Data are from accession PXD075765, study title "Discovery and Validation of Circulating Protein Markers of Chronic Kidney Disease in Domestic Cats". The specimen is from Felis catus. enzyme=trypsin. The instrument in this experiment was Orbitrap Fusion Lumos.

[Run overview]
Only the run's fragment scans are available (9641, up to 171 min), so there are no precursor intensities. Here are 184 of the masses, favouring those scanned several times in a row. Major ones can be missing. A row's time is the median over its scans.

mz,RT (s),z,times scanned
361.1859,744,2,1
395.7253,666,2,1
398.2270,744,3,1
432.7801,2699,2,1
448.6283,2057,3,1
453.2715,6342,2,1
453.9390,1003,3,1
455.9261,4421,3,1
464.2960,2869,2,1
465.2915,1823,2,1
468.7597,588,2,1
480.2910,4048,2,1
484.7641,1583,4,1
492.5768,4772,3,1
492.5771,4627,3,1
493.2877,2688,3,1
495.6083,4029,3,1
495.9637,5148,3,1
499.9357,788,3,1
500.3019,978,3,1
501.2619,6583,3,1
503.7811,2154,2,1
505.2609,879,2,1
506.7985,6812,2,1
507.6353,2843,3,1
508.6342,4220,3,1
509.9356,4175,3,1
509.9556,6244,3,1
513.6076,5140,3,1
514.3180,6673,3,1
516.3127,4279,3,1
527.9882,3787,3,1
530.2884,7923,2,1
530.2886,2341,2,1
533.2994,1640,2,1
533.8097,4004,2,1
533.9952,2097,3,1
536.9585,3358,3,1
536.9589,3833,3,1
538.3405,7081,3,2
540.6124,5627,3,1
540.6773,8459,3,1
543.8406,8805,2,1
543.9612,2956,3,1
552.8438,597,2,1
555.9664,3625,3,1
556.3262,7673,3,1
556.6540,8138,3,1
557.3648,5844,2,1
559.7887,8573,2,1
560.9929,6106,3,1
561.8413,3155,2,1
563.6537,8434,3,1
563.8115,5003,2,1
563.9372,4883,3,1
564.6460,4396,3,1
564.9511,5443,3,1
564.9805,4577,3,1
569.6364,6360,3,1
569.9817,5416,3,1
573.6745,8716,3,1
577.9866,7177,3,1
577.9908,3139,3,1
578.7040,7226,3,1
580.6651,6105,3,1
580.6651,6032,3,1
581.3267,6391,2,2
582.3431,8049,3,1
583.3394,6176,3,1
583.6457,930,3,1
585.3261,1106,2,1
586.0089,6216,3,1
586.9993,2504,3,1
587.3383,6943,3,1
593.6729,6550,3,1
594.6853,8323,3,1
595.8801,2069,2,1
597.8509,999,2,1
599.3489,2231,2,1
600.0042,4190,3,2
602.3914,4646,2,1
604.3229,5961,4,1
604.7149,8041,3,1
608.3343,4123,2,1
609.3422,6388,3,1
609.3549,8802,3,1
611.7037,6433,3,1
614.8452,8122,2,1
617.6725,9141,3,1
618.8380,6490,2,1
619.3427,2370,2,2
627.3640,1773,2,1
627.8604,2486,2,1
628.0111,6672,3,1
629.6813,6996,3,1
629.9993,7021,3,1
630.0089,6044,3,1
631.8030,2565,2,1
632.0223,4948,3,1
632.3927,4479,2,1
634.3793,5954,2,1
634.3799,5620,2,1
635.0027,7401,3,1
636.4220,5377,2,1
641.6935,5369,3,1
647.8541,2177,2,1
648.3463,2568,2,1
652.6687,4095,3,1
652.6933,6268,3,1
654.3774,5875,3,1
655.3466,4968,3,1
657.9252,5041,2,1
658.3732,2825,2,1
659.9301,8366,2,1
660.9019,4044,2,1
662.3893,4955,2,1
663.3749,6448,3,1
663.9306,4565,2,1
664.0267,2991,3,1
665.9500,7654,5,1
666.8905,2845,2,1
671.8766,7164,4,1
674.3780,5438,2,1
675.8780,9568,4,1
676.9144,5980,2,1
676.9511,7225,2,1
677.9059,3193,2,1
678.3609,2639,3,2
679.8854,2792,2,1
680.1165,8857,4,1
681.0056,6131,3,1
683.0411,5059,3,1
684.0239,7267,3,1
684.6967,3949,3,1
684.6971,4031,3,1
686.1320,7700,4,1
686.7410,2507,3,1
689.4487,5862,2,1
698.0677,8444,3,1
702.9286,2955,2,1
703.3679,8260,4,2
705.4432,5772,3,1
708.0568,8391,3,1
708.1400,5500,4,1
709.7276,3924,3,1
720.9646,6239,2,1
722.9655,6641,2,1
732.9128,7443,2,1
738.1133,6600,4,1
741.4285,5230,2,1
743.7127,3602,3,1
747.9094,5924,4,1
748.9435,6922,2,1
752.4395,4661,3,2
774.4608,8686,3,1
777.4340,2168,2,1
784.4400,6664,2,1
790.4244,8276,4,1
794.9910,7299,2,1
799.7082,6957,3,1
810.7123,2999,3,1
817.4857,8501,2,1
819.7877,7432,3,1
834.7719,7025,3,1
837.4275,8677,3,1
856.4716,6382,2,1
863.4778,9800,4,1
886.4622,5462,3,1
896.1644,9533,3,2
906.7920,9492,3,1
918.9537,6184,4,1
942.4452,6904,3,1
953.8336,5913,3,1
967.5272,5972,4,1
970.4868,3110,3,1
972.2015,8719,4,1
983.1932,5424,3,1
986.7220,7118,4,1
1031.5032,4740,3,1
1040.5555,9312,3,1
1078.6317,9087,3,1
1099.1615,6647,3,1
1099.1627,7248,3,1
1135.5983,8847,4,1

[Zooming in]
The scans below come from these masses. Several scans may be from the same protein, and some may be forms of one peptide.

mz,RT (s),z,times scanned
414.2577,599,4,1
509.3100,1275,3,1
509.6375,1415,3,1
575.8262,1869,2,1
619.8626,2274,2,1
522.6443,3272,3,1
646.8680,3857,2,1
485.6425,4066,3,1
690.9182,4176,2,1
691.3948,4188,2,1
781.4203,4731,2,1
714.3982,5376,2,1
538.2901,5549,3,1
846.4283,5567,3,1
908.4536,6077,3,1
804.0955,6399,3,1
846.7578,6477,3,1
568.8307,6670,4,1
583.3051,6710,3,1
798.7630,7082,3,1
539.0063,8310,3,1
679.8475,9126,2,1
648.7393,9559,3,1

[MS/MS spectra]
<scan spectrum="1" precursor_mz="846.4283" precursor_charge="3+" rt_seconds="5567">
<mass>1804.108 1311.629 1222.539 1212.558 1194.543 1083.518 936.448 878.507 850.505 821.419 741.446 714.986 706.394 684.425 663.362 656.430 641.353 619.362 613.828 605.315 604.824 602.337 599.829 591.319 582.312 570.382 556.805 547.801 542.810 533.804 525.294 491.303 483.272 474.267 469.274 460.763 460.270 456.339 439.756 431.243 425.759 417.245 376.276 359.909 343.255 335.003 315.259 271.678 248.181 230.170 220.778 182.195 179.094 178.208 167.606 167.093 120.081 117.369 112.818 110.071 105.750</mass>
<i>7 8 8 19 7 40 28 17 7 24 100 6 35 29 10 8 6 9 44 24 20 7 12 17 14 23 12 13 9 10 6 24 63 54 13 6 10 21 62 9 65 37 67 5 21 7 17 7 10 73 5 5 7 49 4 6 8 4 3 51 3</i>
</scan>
Sequence: [TMT6plex]-IINNGHSFNVEFDDSQDK[TMT6plex]
Chance of being right: 99%
Interpreted peaks:
110.071 → Imm-H
120.081 → Imm-F
230.170 → intact tag
315.259 → a(1)
343.255 → b(1)
376.276 → y(1)
431.243 → b(6)-NH3(2+)
439.756 → b(6)(2+)
456.339 → b(2)
483.272 → b(7)(2+)
491.303 → y(2)
547.801 → b(8)-H2O(2+)
556.805 → b(8)(2+)
570.382 → b(3)
602.337 → y(3)-NH3
604.824 → b(9)-H2O(2+)
605.315 → b(9)-NH3(2+)
613.828 → b(9)(2+)
619.362 → y(3)
656.430 → a(4)
663.362 → b(10)(2+)
684.425 → b(4)
706.394 → y(4)
741.446 → b(5)
821.419 → y(5)
850.505 → a(6)
878.507 → b(6)
936.448 → y(6)
1083.518 → y(7)
1194.543 → y(8)-H2O
1212.558 → y(8)
1311.629 → y(9)

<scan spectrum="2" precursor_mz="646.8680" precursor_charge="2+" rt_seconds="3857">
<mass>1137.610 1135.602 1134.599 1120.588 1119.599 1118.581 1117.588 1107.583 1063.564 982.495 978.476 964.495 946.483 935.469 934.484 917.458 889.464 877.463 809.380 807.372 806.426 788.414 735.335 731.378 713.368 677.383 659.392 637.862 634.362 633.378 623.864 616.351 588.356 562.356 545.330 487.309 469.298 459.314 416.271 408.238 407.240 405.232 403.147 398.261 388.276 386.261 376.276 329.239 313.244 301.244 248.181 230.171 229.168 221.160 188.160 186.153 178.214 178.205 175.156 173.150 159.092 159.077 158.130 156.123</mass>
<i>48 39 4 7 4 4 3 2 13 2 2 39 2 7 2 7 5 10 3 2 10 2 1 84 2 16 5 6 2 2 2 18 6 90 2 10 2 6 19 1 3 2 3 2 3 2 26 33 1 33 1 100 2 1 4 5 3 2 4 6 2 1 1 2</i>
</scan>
Sequence: [TMT6plex]-VSAEDWK[TMT6plex]
Chance of being right: 99%
Interpreted peaks:
159.077 → internal-SA
159.092 → Imm-W
230.171 → intact tag
301.244 → a(1)
329.239 → b(1)
376.276 → y(1)
388.276 → a(2)
398.261 → b(2)-H2O
403.147 → internal-SAED
416.271 → b(2)
459.314 → a(3)
469.298 → b(3)-H2O
487.309 → b(3)
545.330 → y(2)-NH3
562.356 → y(2)
588.356 → a(4)
616.351 → b(4)
637.862 → prec-H2O(2+)
677.383 → y(3)
713.368 → b(5)-H2O
731.378 → b(5)
788.414 → y(4)-H2O
806.426 → y(4)
877.463 → y(5)
889.464 → a(6)
917.458 → b(6)
946.483 → y(6)-H2O
964.495 → y(6)

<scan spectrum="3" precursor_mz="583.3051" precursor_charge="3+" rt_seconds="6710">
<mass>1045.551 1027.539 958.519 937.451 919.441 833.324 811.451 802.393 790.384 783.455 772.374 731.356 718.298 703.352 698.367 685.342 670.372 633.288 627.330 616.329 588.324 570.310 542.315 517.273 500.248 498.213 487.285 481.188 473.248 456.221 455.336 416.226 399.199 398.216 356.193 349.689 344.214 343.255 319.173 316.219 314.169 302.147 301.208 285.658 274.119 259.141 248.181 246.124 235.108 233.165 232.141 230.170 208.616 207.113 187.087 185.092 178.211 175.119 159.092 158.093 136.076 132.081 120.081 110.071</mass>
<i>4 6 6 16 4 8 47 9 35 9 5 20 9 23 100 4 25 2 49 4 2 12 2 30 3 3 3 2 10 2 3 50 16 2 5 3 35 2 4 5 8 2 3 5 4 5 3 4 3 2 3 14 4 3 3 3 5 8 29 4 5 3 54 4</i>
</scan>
Sequence: [TMT6plex]-NPEGALFSWTPSGR
Chance of being right: 99%
Interpreted peaks:
120.081 → Imm-F
158.093 → y(1)-NH3
159.092 → Imm-W
175.119 → y(1)
185.092 → internal-PS
207.113 → internal-FS-CO
208.616 → y(4)(2+)
230.170 → intact tag
232.141 → y(2)
235.108 → internal-FS
246.124 → internal-SW-CO
259.141 → y(5)(2+)
274.119 → internal-SW
302.147 → y(3)-NH3
316.219 → a(1)
319.173 → y(3)
344.214 → b(1)
398.216 → y(4)-H2O
399.199 → y(4)-NH3
416.226 → y(4)
500.248 → y(5)-NH3
517.273 → y(5)
542.315 → a(3)
570.310 → b(3)
627.330 → b(4)
670.372 → a(5)
685.342 → y(6)-H2O
698.367 → b(5)
703.352 → y(6)
772.374 → y(7)-H2O
783.455 → a(6)
790.384 → y(7)
811.451 → b(6)
919.441 → y(8)-H2O
937.451 → y(8)
958.519 → b(7)
1027.539 → b(8)-H2O
1045.551 → b(8)

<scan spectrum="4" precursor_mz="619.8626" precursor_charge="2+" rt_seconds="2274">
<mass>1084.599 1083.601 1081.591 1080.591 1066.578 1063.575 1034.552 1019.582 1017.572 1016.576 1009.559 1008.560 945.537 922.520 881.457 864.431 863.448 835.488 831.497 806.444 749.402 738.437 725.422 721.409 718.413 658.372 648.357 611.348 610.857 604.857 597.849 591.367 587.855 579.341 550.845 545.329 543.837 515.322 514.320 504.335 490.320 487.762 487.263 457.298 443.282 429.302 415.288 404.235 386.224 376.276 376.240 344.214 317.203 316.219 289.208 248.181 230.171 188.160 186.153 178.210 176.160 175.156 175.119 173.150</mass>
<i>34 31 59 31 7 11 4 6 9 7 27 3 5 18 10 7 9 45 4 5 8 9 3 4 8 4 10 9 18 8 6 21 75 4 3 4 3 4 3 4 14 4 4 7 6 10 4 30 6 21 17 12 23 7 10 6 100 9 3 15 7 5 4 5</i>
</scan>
Sequence: [TMT6plex]-SSPFTNK[TMT6plex]
Chance of being right: 99%
Interpreted peaks:
230.171 → intact tag
289.208 → a(1)
317.203 → b(1)
376.240 → a(2)
376.276 → y(1)
386.224 → b(2)-H2O
404.235 → b(2)
490.320 → y(2)
591.367 → y(3)
610.857 → prec-H2O(2+)
611.348 → prec-NH3(2+)
648.357 → b(4)
721.409 → y(4)-NH3
738.437 → y(4)
749.402 → b(5)
835.488 → y(5)
863.448 → b(6)
922.520 → y(6)

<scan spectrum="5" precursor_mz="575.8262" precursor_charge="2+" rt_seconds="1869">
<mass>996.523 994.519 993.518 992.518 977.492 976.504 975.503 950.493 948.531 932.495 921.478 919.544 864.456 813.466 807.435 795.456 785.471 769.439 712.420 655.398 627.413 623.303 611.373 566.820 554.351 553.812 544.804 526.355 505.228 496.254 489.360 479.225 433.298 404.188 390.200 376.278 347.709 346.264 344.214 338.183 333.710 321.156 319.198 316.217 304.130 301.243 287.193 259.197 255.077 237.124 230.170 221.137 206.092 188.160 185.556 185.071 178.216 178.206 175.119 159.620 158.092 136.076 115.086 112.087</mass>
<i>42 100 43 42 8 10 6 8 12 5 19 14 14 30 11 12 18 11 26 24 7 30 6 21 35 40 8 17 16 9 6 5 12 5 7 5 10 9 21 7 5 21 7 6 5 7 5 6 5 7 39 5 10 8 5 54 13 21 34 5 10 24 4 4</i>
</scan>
Sequence: [TMT6plex]-GGPLTGTYR
Chance of being right: 99%
Interpreted peaks:
112.087 → Imm-R-NH3
136.076 → Imm-Y
158.092 → y(1)-NH3
175.119 → y(1)
230.170 → intact tag
259.197 → a(1)
287.193 → b(1)
316.217 → a(2)
321.156 → y(2)-NH3
338.183 → y(2)
344.214 → b(2)
479.225 → y(4)-NH3
496.254 → y(4)
526.355 → a(4)
554.351 → b(4)
566.820 → prec-H2O(2+)
655.398 → b(5)
712.420 → b(6)
785.471 → a(7)
795.456 → b(7)-H2O
807.435 → y(7)
813.466 → b(7)
864.456 → y(8)

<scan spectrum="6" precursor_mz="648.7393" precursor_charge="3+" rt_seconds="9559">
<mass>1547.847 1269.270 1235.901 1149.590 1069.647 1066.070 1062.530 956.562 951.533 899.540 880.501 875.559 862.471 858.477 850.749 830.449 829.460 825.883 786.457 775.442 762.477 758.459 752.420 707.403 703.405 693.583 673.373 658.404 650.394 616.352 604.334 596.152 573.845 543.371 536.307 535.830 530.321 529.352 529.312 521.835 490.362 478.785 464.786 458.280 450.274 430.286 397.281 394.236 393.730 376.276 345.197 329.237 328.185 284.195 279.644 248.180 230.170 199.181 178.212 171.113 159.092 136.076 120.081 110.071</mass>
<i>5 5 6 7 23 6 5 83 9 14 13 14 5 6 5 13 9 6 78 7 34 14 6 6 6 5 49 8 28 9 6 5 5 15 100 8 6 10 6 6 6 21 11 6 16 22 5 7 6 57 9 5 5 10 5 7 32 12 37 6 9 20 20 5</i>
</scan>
Sequence: [TMT6plex]-DIASGLIGLLLIC[Carbamidomethyl]K[TMT6plex]
Chance of being right: 99%
Interpreted peaks:
171.113 → internal-GL
230.170 → intact tag
284.195 → internal-GLI
345.197 → b(1)
376.276 → y(1)
397.281 → internal-LIGL
430.286 → a(2)
458.280 → b(2)
536.307 → y(2)
616.352 → b(4)
673.373 → b(5)
758.459 → a(6)
762.477 → y(4)
786.457 → b(6)
875.559 → y(5)
899.540 → b(7)
956.562 → b(8)
1069.647 → b(9)

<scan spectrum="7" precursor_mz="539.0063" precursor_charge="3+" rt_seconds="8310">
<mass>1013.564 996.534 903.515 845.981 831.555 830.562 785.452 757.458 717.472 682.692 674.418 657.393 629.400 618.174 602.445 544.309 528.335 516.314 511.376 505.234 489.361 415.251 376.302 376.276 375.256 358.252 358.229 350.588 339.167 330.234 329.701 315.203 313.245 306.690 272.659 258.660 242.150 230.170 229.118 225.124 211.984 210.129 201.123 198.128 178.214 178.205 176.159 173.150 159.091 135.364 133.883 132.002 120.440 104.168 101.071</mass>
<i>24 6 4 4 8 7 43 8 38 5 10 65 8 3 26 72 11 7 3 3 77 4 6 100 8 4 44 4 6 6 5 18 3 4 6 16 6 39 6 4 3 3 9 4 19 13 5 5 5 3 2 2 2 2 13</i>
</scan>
Sequence: [TMT6plex]-QWLQIDLLK[TMT6plex]
Chance of being right: 99%
Interpreted peaks:
101.071 → Imm-Q
159.091 → Imm-W
201.123 → internal-ID-CO
229.118 → internal-ID
230.170 → intact tag
242.150 → internal-LQ
330.234 → a(1)
358.229 → b(1)
376.276 → y(1)
489.361 → y(2)
516.314 → a(2)
544.309 → b(2)
602.445 → y(3)
657.393 → b(3)
717.472 → y(4)
757.458 → a(4)
785.452 → b(4)
830.562 → y(5)
996.534 → b(6)-NH3
1013.564 → b(6)

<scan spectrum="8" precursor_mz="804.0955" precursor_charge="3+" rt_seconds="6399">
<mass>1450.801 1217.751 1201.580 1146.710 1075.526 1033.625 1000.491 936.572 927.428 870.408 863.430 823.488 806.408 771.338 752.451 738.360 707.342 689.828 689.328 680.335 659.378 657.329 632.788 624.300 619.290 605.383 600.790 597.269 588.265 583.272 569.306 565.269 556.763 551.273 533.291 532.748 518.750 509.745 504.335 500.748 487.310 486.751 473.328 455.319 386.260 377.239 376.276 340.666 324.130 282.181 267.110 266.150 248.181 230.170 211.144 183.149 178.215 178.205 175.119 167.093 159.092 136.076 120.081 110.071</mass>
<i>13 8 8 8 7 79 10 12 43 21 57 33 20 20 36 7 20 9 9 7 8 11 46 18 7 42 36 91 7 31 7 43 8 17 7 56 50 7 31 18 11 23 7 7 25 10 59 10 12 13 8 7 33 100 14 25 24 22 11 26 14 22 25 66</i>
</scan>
Sequence: [TMT6plex]-FSC[Carbamidomethyl]M[Oxidation]VGHEALPLAFTQK[TMT6plex]
Chance of being right: 99%
Interpreted peaks:
110.071 → Imm-H
120.081 → Imm-F
183.149 → internal-LP-CO
211.144 → internal-LP
230.170 → intact tag
267.110 → internal-HE
282.181 → internal-ALP
324.130 → internal-GHE
376.276 → y(1)
377.239 → b(1)
487.310 → y(2)-NH3
504.335 → y(2)
532.748 → b(7)(2+)
588.265 → b(8)-H2O(2+)
597.269 → b(8)(2+)
605.383 → y(3)
624.300 → b(3)
632.788 → b(9)(2+)
689.328 → b(10)(2+)
689.828 → b(10)(2+) 13C
707.342 → b(4)-CH4SO
752.451 → y(4)
771.338 → b(4)
806.408 → b(5)-CH4SO
823.488 → y(5)
863.430 → b(6)-CH4SO
870.408 → b(5)
927.428 → b(6)
936.572 → y(6)
1000.491 → b(7)-CH4SO
1033.625 → y(7)
1146.710 → y(8)
1217.751 → y(9)

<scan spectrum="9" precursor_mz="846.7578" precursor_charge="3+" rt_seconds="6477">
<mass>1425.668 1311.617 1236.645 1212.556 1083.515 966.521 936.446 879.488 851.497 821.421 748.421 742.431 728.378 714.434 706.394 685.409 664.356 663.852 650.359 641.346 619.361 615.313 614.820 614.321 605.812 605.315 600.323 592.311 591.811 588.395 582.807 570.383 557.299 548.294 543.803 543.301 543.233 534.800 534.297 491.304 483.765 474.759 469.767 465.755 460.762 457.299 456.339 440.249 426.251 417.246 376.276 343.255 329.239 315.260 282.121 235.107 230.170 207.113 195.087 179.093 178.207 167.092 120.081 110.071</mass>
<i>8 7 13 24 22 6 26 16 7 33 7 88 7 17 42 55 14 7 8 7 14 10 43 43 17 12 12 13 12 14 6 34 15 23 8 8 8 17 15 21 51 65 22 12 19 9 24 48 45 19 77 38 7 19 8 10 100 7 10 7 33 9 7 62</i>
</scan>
Relative to scan 1, this peptide measures about 0.99 Da heavier. The peaks in common include scan 1's y(2), y(3), y(4), y(5), y(6), y(7), y(8) and y(9). Moved by the same mass, divided by the ion's charge: scan 1's b(4) to 685.409, b(5) to 742.431, b(6) to 879.488, b(6)(2+) to 440.249, b(7)(2+) to 483.765.
Sequence: [TMT6plex]-IINN[Deamidated]GHSFNVEFDDSQDK[TMT6plex]
Chance of being right: 99%
Interpreted peaks:
110.071 → Imm-H
120.081 → Imm-F
167.092 → internal-GH-CO
195.087 → internal-GH
207.113 → internal-SF-CO
230.170 → intact tag
235.107 → internal-SF
282.121 → internal-GHS
315.260 → a(1)
343.255 → b(1)
376.276 → y(1)
440.249 → b(6)(2+)
456.339 → b(2)
474.759 → b(7)-H2O(2+)
483.765 → b(7)(2+)
491.304 → y(2)
548.294 → b(8)-H2O(2+)
557.299 → b(8)(2+)
570.383 → b(3)
605.315 → b(9)-H2O(2+)
605.812 → b(9)-NH3(2+)
614.321 → b(9)(2+)
614.820 → b(9)(2+) 13C
619.361 → y(3)
663.852 → b(10)(2+)
685.409 → b(4)
706.394 → y(4)
714.434 → a(5)
728.378 → b(11)(2+)
742.431 → b(5)
821.421 → y(5)
851.497 → a(6)
879.488 → b(6)
936.446 → y(6)
966.521 → b(7)
1083.515 → y(7)
1212.556 → y(8)
1311.617 → y(9)
1425.668 → y(10)

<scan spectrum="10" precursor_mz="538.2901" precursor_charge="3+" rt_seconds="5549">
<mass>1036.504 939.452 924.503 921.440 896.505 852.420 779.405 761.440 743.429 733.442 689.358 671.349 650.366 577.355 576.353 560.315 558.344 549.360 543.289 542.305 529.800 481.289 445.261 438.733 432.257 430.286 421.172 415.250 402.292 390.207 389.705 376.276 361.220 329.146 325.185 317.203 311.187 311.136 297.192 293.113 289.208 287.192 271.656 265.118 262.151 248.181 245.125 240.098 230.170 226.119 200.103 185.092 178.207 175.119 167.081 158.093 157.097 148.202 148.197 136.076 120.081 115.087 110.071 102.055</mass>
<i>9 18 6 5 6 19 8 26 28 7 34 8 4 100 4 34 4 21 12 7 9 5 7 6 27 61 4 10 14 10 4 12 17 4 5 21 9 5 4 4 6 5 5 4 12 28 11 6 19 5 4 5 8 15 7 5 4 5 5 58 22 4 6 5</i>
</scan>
Sequence: [TMT6plex]-SLFPSYEQAVSR
Chance of being right: 99%
Interpreted peaks:
102.055 → Imm-E
120.081 → Imm-F
136.076 → Imm-Y
157.097 → internal-PS-CO
158.093 → y(1)-NH3
167.081 → internal-PS-H2O
175.119 → y(1)
185.092 → internal-PS
200.103 → internal-QA
230.170 → intact tag
245.125 → y(2)-NH3
262.151 → y(2)
265.118 → internal-YE-CO
271.656 → y(5)-H2O(2+)
289.208 → a(1)
293.113 → internal-YE
311.136 → internal-EQA-H2O
317.203 → b(1)
329.146 → internal-EQA
361.220 → y(3)
402.292 → a(2)
421.172 → internal-YEQ
430.286 → b(2)
432.257 → y(4)
542.305 → y(5)-H2O
543.289 → y(5)-NH3
549.360 → a(3)
560.315 → y(5)
577.355 → b(3)
671.349 → y(6)-H2O
689.358 → y(6)
733.442 → a(5)
743.429 → b(5)-H2O
761.440 → b(5)
852.420 → y(7)
896.505 → a(6)
921.440 → y(8)-H2O
924.503 → b(6)
939.452 → y(8)
1036.504 → y(9)

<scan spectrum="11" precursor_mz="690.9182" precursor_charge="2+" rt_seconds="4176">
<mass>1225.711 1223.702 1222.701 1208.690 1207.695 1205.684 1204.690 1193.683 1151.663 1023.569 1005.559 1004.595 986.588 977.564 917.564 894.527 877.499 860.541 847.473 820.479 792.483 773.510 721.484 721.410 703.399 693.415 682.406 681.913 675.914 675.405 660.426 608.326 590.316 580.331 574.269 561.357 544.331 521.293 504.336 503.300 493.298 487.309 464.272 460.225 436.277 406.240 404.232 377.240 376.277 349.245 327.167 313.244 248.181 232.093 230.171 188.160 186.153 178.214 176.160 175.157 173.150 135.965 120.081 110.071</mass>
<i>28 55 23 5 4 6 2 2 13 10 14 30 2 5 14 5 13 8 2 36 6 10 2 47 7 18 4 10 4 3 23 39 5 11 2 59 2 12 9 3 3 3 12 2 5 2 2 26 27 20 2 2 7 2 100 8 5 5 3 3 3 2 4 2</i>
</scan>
Sequence: [TMT6plex]-FSGSLVGQK[TMT6plex]
Chance of being right: 99%
Interpreted peaks:
120.081 → Imm-F
230.171 → intact tag
232.093 → internal-SGS
349.245 → a(1)
376.277 → y(1)
377.240 → b(1)
436.277 → a(2)
464.272 → b(2)
487.309 → y(2)-NH3
493.298 → a(3)
504.336 → y(2)
521.293 → b(3)
544.331 → y(3)-NH3
561.357 → y(3)
580.331 → a(4)
590.316 → b(4)-H2O
608.326 → b(4)
660.426 → y(4)
681.913 → prec-H2O(2+)
682.406 → prec-NH3(2+)
693.415 → a(5)
703.399 → b(5)-H2O
721.410 → b(5)
773.510 → y(5)
792.483 → a(6)
820.479 → b(6)
860.541 → y(6)
877.499 → b(7)
917.564 → y(7)
977.564 → a(8)
986.588 → y(8)-H2O
1004.595 → y(8)
1005.559 → b(8)

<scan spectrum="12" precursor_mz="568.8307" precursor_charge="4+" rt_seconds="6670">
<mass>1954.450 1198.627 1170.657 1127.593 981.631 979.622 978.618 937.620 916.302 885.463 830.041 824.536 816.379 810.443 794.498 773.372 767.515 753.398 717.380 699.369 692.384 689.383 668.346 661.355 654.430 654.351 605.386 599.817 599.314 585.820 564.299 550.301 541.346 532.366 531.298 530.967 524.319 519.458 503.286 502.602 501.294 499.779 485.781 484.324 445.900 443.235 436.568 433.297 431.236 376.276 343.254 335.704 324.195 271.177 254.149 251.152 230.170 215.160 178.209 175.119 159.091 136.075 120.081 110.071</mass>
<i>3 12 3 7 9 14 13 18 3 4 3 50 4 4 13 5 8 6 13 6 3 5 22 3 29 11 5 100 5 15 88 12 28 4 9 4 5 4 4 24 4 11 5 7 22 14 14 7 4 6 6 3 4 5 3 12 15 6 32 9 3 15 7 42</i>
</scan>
Sequence: [TMT6plex]-RDPTGELEAHLGILGPVIR
Chance of being right: 99%
Interpreted peaks:
110.071 → Imm-H
175.119 → y(1)
230.170 → intact tag
251.152 → b(2)(2+)
254.149 → internal-GPV
271.177 → y(5)(2+)
443.235 → b(6)(2+)
445.900 → b(10)(3+)
484.324 → y(4)
499.779 → b(7)(2+)
501.294 → b(2)
502.602 → b(12)(3+)
524.319 → y(5)-NH3
541.346 → y(5)
564.299 → b(8)(2+)
599.817 → b(9)(2+)
654.430 → y(6)
668.346 → b(10)(2+)
753.398 → b(12)(2+)
767.515 → y(7)
824.536 → y(8)
885.463 → b(6)
937.620 → y(9)
1127.593 → b(8)
1198.627 → b(9)

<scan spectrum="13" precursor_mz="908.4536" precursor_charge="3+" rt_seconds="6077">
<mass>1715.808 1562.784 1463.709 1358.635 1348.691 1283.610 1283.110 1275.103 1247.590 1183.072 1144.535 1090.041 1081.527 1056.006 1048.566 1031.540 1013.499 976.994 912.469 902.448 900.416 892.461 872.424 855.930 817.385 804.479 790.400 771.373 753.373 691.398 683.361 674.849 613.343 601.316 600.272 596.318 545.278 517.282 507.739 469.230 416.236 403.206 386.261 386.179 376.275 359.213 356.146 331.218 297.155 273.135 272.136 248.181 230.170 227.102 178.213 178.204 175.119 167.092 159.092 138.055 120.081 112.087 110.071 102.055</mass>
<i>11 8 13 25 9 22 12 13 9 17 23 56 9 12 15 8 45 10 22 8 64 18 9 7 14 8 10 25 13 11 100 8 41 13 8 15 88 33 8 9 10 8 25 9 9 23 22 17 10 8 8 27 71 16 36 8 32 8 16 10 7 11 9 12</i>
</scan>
Sequence: [TMT6plex]-EGEPEELMVDNWRPAQPLNNR
Chance of being right: 99%
Interpreted peaks:
102.055 → Imm-E
112.087 → Imm-R-NH3
159.092 → Imm-W
175.119 → y(1)
227.102 → internal-EP
230.170 → intact tag
272.136 → y(2)-NH3
297.155 → internal-PAQ
331.218 → a(1)
356.146 → internal-EPE
359.213 → b(1)
386.179 → y(3)-NH3
403.206 → y(3)
416.236 → b(2)
469.230 → internal-PEEL
517.282 → a(3)
545.278 → b(3)
596.318 → y(5)-NH3
600.272 → internal-PEELM
613.343 → y(5)
674.849 → y(11)-NH3(2+)
683.361 → y(11)(2+)
771.373 → b(5)
855.930 → y(14)(2+)
872.424 → a(6)
892.461 → y(8)-NH3
900.416 → b(6)
902.448 → prec-H2O(3+)
912.469 → y(15)(2+)
976.994 → y(16)(2+)
1013.499 → b(7)
1048.566 → y(9)-NH3
1056.006 → b(16)(2+)
1081.527 → y(18)-NH3(2+)
1090.041 → y(18)(2+)
1144.535 → b(8)
1183.072 → y(20)(2+)
1348.691 → y(11)-NH3
1358.635 → b(10)
1463.709 → y(12)-NH3
1562.784 → y(13)-NH3

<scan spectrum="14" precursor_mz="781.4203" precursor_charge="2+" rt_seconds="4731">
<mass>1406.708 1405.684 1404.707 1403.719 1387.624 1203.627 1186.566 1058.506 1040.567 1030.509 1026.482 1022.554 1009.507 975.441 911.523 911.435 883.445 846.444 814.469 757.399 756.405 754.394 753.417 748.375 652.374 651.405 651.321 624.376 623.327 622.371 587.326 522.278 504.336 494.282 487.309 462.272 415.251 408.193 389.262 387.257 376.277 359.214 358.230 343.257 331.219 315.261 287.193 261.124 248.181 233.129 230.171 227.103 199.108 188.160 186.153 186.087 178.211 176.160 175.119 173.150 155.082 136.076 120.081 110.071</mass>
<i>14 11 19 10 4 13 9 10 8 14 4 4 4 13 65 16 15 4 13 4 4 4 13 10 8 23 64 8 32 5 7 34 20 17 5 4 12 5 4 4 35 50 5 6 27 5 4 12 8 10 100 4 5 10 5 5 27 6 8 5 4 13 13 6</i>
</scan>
Sequence: [TMT6plex]-EYEPYFQK[TMT6plex]
Chance of being right: 99%
Interpreted peaks:
120.081 → Imm-F
136.076 → Imm-Y
199.108 → internal-EP-CO
227.103 → internal-EP
230.171 → intact tag
233.129 → internal-PY-CO
261.124 → internal-PY
331.219 → a(1)
359.214 → b(1)
376.277 → y(1)
408.193 → internal-PYF
487.309 → y(2)-NH3
494.282 → a(2)
504.336 → y(2)
522.278 → b(2)
623.327 → a(3)
651.321 → b(3)
651.405 → y(3)
748.375 → b(4)
814.469 → y(4)
883.445 → a(5)
911.435 → b(5)
911.523 → y(5)
1022.554 → y(6)-H2O
1030.509 → a(6)
1040.567 → y(6)
1058.506 → b(6)
1186.566 → b(7)
1203.627 → y(7)

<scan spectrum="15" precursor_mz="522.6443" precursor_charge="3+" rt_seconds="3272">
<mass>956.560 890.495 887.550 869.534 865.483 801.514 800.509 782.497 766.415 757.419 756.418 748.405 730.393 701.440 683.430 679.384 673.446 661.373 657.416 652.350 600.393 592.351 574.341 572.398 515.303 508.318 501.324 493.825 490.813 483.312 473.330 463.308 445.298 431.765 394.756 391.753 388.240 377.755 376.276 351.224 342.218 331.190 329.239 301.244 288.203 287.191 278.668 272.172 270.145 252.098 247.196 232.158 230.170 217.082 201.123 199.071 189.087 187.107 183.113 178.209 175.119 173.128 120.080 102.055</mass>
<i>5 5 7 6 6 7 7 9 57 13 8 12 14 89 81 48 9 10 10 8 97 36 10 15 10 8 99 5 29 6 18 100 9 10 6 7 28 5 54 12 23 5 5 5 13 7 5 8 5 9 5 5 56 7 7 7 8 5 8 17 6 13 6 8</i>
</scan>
Sequence: [TMT6plex]-GTIVTVSSESK[TMT6plex]
Chance of being right: 50%
Other contenders: [TMT6plex]-GTLVTVSSESK[TMT6plex], 50%
These differ only by I and L, which have the same mass.
Interpreted peaks for the first candidate:
102.055 → Imm-E
173.128 → internal-VT-CO
183.113 → internal-VT-H2O
187.107 → internal-VS
189.087 → internal-SE-CO
199.071 → internal-SE-H2O
201.123 → internal-VT
217.082 → internal-SE
230.170 → intact tag
232.158 → y(2)(2+)
287.191 → b(1)
331.190 → y(4)-H2O(2+)
376.276 → y(1)
388.240 → b(2)
445.298 → y(2)-H2O
463.308 → y(2)
473.330 → a(3)
483.312 → b(3)-H2O
501.324 → b(3)
572.398 → a(4)
574.341 → y(3)-H2O
592.351 → y(3)
600.393 → b(4)
661.373 → y(4)-H2O
673.446 → a(5)
679.384 → y(4)
683.430 → b(5)-H2O
701.440 → b(5)
748.405 → y(5)-H2O
766.415 → y(5)
782.497 → b(6)-H2O
800.509 → b(6)
865.483 → y(6)
869.534 → b(7)-H2O
956.560 → b(8)-H2O

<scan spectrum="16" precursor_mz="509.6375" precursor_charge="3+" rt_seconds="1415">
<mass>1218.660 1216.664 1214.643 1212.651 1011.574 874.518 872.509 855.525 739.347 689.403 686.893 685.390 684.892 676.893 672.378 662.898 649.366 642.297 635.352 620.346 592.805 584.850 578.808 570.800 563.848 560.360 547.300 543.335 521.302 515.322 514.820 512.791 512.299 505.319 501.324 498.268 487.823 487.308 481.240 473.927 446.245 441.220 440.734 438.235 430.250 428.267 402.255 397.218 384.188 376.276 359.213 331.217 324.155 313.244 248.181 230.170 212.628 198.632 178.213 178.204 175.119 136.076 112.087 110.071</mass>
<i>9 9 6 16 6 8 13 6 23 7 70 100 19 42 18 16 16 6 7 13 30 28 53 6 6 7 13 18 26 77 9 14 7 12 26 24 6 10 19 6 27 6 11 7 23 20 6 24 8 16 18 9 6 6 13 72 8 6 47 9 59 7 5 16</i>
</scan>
Sequence: [TMT6plex]-EAIQ[Deamidated]K[TMT6plex]PPER
Chance of being right: 99%
Interpreted peaks:
112.087 → Imm-R-NH3
175.119 → y(1)
230.170 → intact tag
324.155 → internal-PPE
331.217 → a(1)
359.213 → b(1)
384.188 → y(3)-NH3
402.255 → a(2)
428.267 → y(5)(2+)
430.250 → b(2)
481.240 → y(4)-NH3
498.268 → y(4)
515.322 → b(5)(2+)
543.335 → b(3)
563.848 → b(6)(2+)
584.850 → y(8)(2+)
672.378 → b(4)
676.893 → b(8)(2+)
855.525 → y(5)

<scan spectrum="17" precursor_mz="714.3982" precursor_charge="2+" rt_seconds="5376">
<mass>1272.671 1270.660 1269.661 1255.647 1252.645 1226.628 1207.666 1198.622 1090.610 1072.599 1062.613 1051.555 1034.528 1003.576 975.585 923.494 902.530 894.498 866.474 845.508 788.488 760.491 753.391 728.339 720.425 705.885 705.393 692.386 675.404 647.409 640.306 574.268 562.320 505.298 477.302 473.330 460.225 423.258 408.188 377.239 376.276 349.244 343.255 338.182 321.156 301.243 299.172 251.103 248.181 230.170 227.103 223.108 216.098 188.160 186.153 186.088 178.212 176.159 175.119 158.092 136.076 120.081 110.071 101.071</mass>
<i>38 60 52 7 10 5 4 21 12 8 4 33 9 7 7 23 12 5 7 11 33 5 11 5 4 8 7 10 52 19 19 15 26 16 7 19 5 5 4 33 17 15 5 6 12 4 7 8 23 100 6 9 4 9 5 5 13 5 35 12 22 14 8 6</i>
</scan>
Sequence: [TMT6plex]-FQGLIGGTSYR
Chance of being right: 99%
Interpreted peaks:
101.071 → Imm-Q
120.081 → Imm-F
136.076 → Imm-Y
158.092 → y(1)-NH3
175.119 → y(1)
186.088 → internal-QG
216.098 → internal-GGT
223.108 → internal-SY-CO
230.170 → intact tag
251.103 → internal-SY
299.172 → internal-QGL
321.156 → y(2)-NH3
338.182 → y(2)
349.244 → a(1)
377.239 → b(1)
408.188 → y(3)-NH3
477.302 → a(2)
505.298 → b(2)
562.320 → b(3)
640.306 → y(6)
647.409 → a(4)
675.404 → b(4)
705.393 → prec-H2O(2+)
705.885 → prec-NH3(2+)
753.391 → y(7)
760.491 → a(5)
788.488 → b(5)
845.508 → b(6)
866.474 → y(8)
902.530 → b(7)
923.494 → y(9)
975.585 → a(8)
1003.576 → b(8)
1034.528 → y(10)-NH3
1051.555 → y(10)
1062.613 → a(9)
1072.599 → b(9)-H2O
1090.610 → b(9)

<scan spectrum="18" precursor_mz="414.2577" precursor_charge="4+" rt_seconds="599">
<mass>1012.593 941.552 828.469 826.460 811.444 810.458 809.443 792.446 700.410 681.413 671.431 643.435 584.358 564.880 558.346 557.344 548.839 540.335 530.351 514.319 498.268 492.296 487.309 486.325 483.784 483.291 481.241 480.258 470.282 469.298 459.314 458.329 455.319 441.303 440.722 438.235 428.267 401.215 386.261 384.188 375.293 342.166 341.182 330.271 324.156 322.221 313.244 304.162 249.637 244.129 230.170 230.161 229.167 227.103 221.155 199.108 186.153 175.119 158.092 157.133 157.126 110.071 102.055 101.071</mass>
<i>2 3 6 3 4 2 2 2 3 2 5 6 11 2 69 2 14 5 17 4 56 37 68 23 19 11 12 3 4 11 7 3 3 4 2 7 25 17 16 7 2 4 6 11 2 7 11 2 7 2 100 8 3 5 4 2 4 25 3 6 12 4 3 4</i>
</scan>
Relative to scan 16, the neutral mass is about 127.11 Da heavier. The peaks in common include that scan's y(1), y(4) and y(5)(2+).
Sequence: K[TMT6plex]EAIQK[TMT6plex]PPER
Chance of being right: 99%
Interpreted peaks:
101.071 → Imm-Q
102.055 → Imm-E
158.092 → y(1)-NH3
175.119 → y(1)
199.108 → internal-PE-CO
227.103 → internal-PE
230.170 → intact tag
249.637 → y(4)(2+)
304.162 → y(2)
324.156 → internal-PPE
330.271 → a(1)
384.188 → y(3)-NH3
401.215 → y(3)
428.267 → y(5)(2+)
455.319 → internal-K[TMT6plex]P
458.329 → internal-QK[TMT6plex]-CO
459.314 → a(2)
469.298 → b(2)-H2O
470.282 → b(2)-NH3
480.258 → y(4)-H2O
481.241 → y(4)-NH3
483.291 → y(6)-H2O(2+)
483.784 → y(6)-NH3(2+)
486.325 → internal-QK[TMT6plex]
487.309 → b(2)
492.296 → y(6)(2+)
498.268 → y(4)
530.351 → a(3)
540.335 → b(3)-H2O
548.839 → y(7)(2+)
558.346 → b(3)
584.358 → y(8)(2+)
643.435 → a(4)
671.431 → b(4)
681.413 → internal-K[TMT6plex]PPE

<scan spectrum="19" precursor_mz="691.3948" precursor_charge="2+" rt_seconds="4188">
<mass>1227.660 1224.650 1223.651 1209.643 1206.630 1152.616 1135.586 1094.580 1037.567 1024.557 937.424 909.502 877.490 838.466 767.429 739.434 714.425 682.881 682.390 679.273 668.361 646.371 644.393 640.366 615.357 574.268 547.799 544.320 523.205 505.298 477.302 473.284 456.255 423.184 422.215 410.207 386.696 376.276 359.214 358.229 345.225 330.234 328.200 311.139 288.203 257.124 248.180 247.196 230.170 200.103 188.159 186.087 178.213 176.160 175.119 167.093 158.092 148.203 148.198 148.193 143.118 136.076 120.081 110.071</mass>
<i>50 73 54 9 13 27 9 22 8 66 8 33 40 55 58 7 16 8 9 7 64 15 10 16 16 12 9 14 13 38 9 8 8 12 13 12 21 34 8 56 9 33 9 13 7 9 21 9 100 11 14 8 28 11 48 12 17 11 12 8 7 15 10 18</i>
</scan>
Sequence: [TMT6plex]-QFYVAAQGIR
Chance of being right: 99%
Interpreted peaks:
120.081 → Imm-F
136.076 → Imm-Y
158.092 → y(1)-NH3
175.119 → y(1)
186.087 → internal-QG
200.103 → internal-AQ
230.170 → intact tag
257.124 → internal-AQG
288.203 → y(2)
311.139 → internal-FY
328.200 → y(3)-NH3
330.234 → a(1)
345.225 → y(3)
358.229 → b(1)
410.207 → internal-FYV
456.255 → y(4)-NH3
473.284 → y(4)
477.302 → a(2)
505.298 → b(2)
544.320 → y(5)
615.357 → y(6)
640.366 → a(3)
668.361 → b(3)
682.390 → prec-H2O(2+)
682.881 → prec-NH3(2+)
714.425 → y(7)
739.434 → a(4)
767.429 → b(4)
838.466 → b(5)
877.490 → y(8)
909.502 → b(6)
1024.557 → y(9)
1037.567 → b(7)
1094.580 → b(8)

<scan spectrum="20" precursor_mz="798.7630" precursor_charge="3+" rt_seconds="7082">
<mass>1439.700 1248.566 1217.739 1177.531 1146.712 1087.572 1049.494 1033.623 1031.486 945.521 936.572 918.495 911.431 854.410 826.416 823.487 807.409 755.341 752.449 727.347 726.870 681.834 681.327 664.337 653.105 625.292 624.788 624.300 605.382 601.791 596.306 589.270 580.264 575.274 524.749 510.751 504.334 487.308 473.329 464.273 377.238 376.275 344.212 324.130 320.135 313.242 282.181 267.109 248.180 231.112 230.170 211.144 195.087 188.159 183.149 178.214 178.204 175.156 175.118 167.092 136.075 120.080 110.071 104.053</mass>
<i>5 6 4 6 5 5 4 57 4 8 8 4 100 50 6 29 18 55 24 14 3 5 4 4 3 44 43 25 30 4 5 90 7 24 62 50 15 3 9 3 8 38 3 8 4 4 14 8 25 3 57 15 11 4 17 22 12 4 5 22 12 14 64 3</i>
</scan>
Compared with scan 8, the neutral mass is about 16.00 Da lighter. Recurring here: scan 8's y(2), y(3), y(4), y(5), y(6), y(7), y(8) and y(9). Moved by the same mass, divided by the ion's charge: that scan's b(4) to 755.341, b(5) to 854.410, b(6) to 911.431, b(7)(2+) to 524.749, b(8)(2+) to 589.270.
Sequence: [TMT6plex]-FSC[Carbamidomethyl]MVGHEALPLAFTQK[TMT6plex]
Chance of being right: 99%
Interpreted peaks:
104.053 → Imm-M
110.071 → Imm-H
120.080 → Imm-F
167.092 → internal-GH-CO
183.149 → internal-LP-CO
195.087 → internal-GH
211.144 → internal-LP
230.170 → intact tag
267.109 → internal-HE
282.181 → internal-ALP
324.130 → internal-GHE
376.275 → y(1)
377.238 → b(1)
464.273 → b(2)
487.308 → y(2)-NH3
504.334 → y(2)
524.749 → b(7)(2+)
580.264 → b(8)-H2O(2+)
589.270 → b(8)(2+)
596.306 → a(3)
605.382 → y(3)
624.300 → b(3)
624.788 → b(9)(2+)
625.292 → b(9)(2+) 13C
681.327 → b(10)(2+)
681.834 → b(10)(2+) 13C
727.347 → a(4)
752.449 → y(4)
755.341 → b(4)
823.487 → y(5)
826.416 → a(5)
854.410 → b(5)
911.431 → b(6)
936.572 → y(6)
1033.623 → y(7)
1146.712 → y(8)
1177.531 → b(8)
1217.739 → y(9)
1248.566 → b(9)

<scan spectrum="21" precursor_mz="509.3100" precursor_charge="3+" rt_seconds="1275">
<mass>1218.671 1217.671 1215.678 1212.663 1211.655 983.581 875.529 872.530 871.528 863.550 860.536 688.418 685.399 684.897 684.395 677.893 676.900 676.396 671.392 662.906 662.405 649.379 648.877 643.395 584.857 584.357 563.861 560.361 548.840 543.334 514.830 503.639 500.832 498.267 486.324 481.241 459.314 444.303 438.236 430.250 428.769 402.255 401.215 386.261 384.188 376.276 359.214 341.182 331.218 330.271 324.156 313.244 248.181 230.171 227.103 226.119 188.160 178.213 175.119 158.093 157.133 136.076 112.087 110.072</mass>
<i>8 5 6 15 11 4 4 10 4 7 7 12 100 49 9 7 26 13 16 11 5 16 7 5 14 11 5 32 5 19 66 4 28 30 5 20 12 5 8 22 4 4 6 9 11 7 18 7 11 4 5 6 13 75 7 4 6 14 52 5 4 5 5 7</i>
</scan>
Against scan 16, the neutral mass is about 0.98 Da lighter. The peaks in common include scan 16's b(1), b(2), b(3), y(1) and y(4). Shifted by that mass, divided by the ion's charge: scan 16's b(4) to 671.392, b(5)(2+) to 514.830, y(8)(2+) to 584.357.
Sequence: [TMT6plex]-EAIQK[TMT6plex]PPER
Chance of being right: 99%
Interpreted peaks:
112.087 → Imm-R-NH3
158.093 → y(1)-NH3
175.119 → y(1)
230.171 → intact tag
324.156 → internal-PPE
331.218 → a(1)
359.214 → b(1)
384.188 → y(3)-NH3
401.215 → y(3)
402.255 → a(2)
430.250 → b(2)
481.241 → y(4)-NH3
498.267 → y(4)
514.830 → b(5)(2+)
543.334 → b(3)
548.840 → y(7)(2+)
584.357 → y(8)(2+)
584.857 → y(8)(2+) 13C
643.395 → a(4)
671.392 → b(4)
983.581 → y(6)

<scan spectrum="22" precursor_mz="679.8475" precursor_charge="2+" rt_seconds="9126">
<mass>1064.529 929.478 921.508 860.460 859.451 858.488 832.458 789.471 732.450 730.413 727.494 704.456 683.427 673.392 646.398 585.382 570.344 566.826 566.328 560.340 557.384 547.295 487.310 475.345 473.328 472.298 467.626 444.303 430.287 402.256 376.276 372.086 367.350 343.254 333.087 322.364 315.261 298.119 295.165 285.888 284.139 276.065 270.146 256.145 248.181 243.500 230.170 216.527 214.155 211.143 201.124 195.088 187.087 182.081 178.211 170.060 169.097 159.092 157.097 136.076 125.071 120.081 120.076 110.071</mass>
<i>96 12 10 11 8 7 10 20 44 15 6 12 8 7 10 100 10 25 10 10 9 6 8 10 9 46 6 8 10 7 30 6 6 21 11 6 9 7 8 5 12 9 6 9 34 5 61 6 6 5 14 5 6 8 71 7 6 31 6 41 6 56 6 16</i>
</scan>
Sequence: [TMT6plex]-LELFGC[Carbamidomethyl]DIY
Chance of being right: 99%
Interpreted peaks:
120.081 → Imm-F
136.076 → Imm-Y
182.081 → y(1)
230.170 → intact tag
276.065 → internal-C[Carbamidomethyl]D
295.165 → y(2)
315.261 → a(1)
333.087 → internal-GC[Carbamidomethyl]D
343.254 → b(1)
444.303 → a(2)
472.298 → b(2)
557.384 → a(3)
585.382 → b(3)
704.456 → a(4)
732.450 → b(4)
789.471 → b(5)
1064.529 → b(7)

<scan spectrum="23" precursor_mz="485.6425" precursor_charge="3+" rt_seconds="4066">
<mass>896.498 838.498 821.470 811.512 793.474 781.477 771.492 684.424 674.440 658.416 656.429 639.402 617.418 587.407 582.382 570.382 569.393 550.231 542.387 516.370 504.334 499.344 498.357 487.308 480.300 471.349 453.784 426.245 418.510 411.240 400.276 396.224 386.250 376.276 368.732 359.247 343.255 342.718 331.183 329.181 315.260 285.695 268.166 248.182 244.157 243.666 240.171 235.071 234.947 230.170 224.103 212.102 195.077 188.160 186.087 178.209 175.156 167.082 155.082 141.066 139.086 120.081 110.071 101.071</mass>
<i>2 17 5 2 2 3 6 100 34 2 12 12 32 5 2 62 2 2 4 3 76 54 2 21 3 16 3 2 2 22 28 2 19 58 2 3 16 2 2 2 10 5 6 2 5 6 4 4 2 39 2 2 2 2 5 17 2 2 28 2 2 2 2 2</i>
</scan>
Sequence: [TMT6plex]-IGVANPGLQK[TMT6plex]
Chance of being right: 99%
Interpreted peaks:
101.071 → Imm-Q
155.082 → internal-PG
186.087 → internal-AN
212.102 → internal-NP
230.170 → intact tag
244.157 → y(2)-NH3(2+)
268.166 → internal-PGL
315.260 → a(1)
343.255 → b(1)
359.247 → y(1)-NH3
376.276 → y(1)
386.250 → y(5)(2+)
396.224 → internal-PGLQ
400.276 → b(2)
471.349 → a(3)
487.308 → y(2)-NH3
499.344 → b(3)
504.334 → y(2)
542.387 → a(4)
570.382 → b(4)
617.418 → y(3)
656.429 → y(4)-H2O
674.440 → y(4)
684.424 → b(5)
771.492 → y(5)
781.477 → b(6)
821.470 → b(7)-NH3
838.498 → b(7)

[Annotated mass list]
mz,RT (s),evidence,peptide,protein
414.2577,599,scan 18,K[TMT6plex]EAIQK[TMT6plex]PPER,IgA constant region (A0A291NGR8)
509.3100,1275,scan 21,[TMT6plex]-EAIQK[TMT6plex]PPER,IgA constant region (A0A291NGR8)
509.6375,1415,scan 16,[TMT6plex]-EAIQ[Deamidated]K[TMT6plex]PPER,IgA constant region (A0A291NGR8)
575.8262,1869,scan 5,[TMT6plex]-GGPLTGTYR,CA2
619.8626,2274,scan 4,[TMT6plex]-SSPFTNK[TMT6plex],F5/8 type C domain-containing protein (A0ABI7W9T0)
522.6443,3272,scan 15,[TMT6plex]-GTIVTVSSESK[TMT6plex] (I or L uncertain),a variant or close relative of IgA constant region (A0A291NGR8)
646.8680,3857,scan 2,[TMT6plex]-VSAEDWK[TMT6plex],IgA constant region (A0A291NGR8)
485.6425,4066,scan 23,[TMT6plex]-IGVANPGLQK[TMT6plex],CA2
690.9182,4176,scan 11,[TMT6plex]-FSGSLVGQK[TMT6plex],Ig-like domain-containing protein (A0ABI7ZX60)
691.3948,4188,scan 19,[TMT6plex]-QFYVAAQGIR,F5/8 type C domain-containing protein (A0ABI7W9T0)
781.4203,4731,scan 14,[TMT6plex]-EYEPYFQK[TMT6plex],F5/8 type C domain-containing protein (A0ABI7W9T0)
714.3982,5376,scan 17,[TMT6plex]-FQGLIGGTSYR,Ig-like domain-containing protein (A0ABI7ZX60)
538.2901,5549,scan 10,[TMT6plex]-SLFPSYEQAVSR,CA2
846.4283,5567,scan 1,[TMT6plex]-IINNGHSFNVEFDDSQDK[TMT6plex],CA2
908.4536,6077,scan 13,[TMT6plex]-EGEPEELMVDNWRPAQPLNNR,CA2
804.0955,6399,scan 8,[TMT6plex]-FSC[Carbamidomethyl]M[Oxidation]VGHEALPLAFTQK[TMT6plex],IgA constant region (A0A291NGR8)
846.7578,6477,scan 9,[TMT6plex]-IINN[Deamidated]GHSFNVEFDDSQDK[TMT6plex],CA2
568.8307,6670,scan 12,[TMT6plex]-RDPTGELEAHLGILGPVIR,F5/8 type C domain-containing protein (A0ABI7W9T0)
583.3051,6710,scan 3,[TMT6plex]-NPEGALFSWTPSGR,a variant or close relative of IgA constant region (A0A291NGR8)
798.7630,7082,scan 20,[TMT6plex]-FSC[Carbamidomethyl]MVGHEALPLAFTQK[TMT6plex],IgA constant region (A0A291NGR8)
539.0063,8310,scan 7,[TMT6plex]-QWLQIDLLK[TMT6plex],F5/8 type C domain-containing protein (A0ABI7W9T0)
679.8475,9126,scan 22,[TMT6plex]-LELFGC[Carbamidomethyl]DIY,F5/8 type C domain-containing protein (A0ABI7W9T0)
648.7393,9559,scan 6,[TMT6plex]-DIASGLIGLLLIC[Carbamidomethyl]K[TMT6plex],F5/8 type C domain-containing protein (A0ABI7W9T0)

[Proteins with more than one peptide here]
- Scans 1, 5, 9, 10, 13 and 23: 5 peptides of Carbonic anhydrase (CA2, A0ABI7XXQ5). These scans cover residues 49-60, 62-79, 84-92, 152-161 and 236-256 of its 263 residues.
- Scans 2, 3, 8, 15, 16, 18, 20 and 21: 6 peptides of IgA constant region (A0A291NGR8) or of its close relatives.
- Scans 4, 6, 7, 12, 14, 19 and 22: 7 peptides of F5/8 type C domain-containing protein (F5, A0ABI7W9T0). These scans cover residues 33-42, 68-75, 513-526, 974-980, 1512-1530, 2003-2011 and 2098-2106 of its 2106 residues.
- Scans 11 and 17: 2 peptides of Ig-like domain-containing protein (A0ABI7ZX60). These scans cover residues 65-75 and 83-91 of its 146 residues.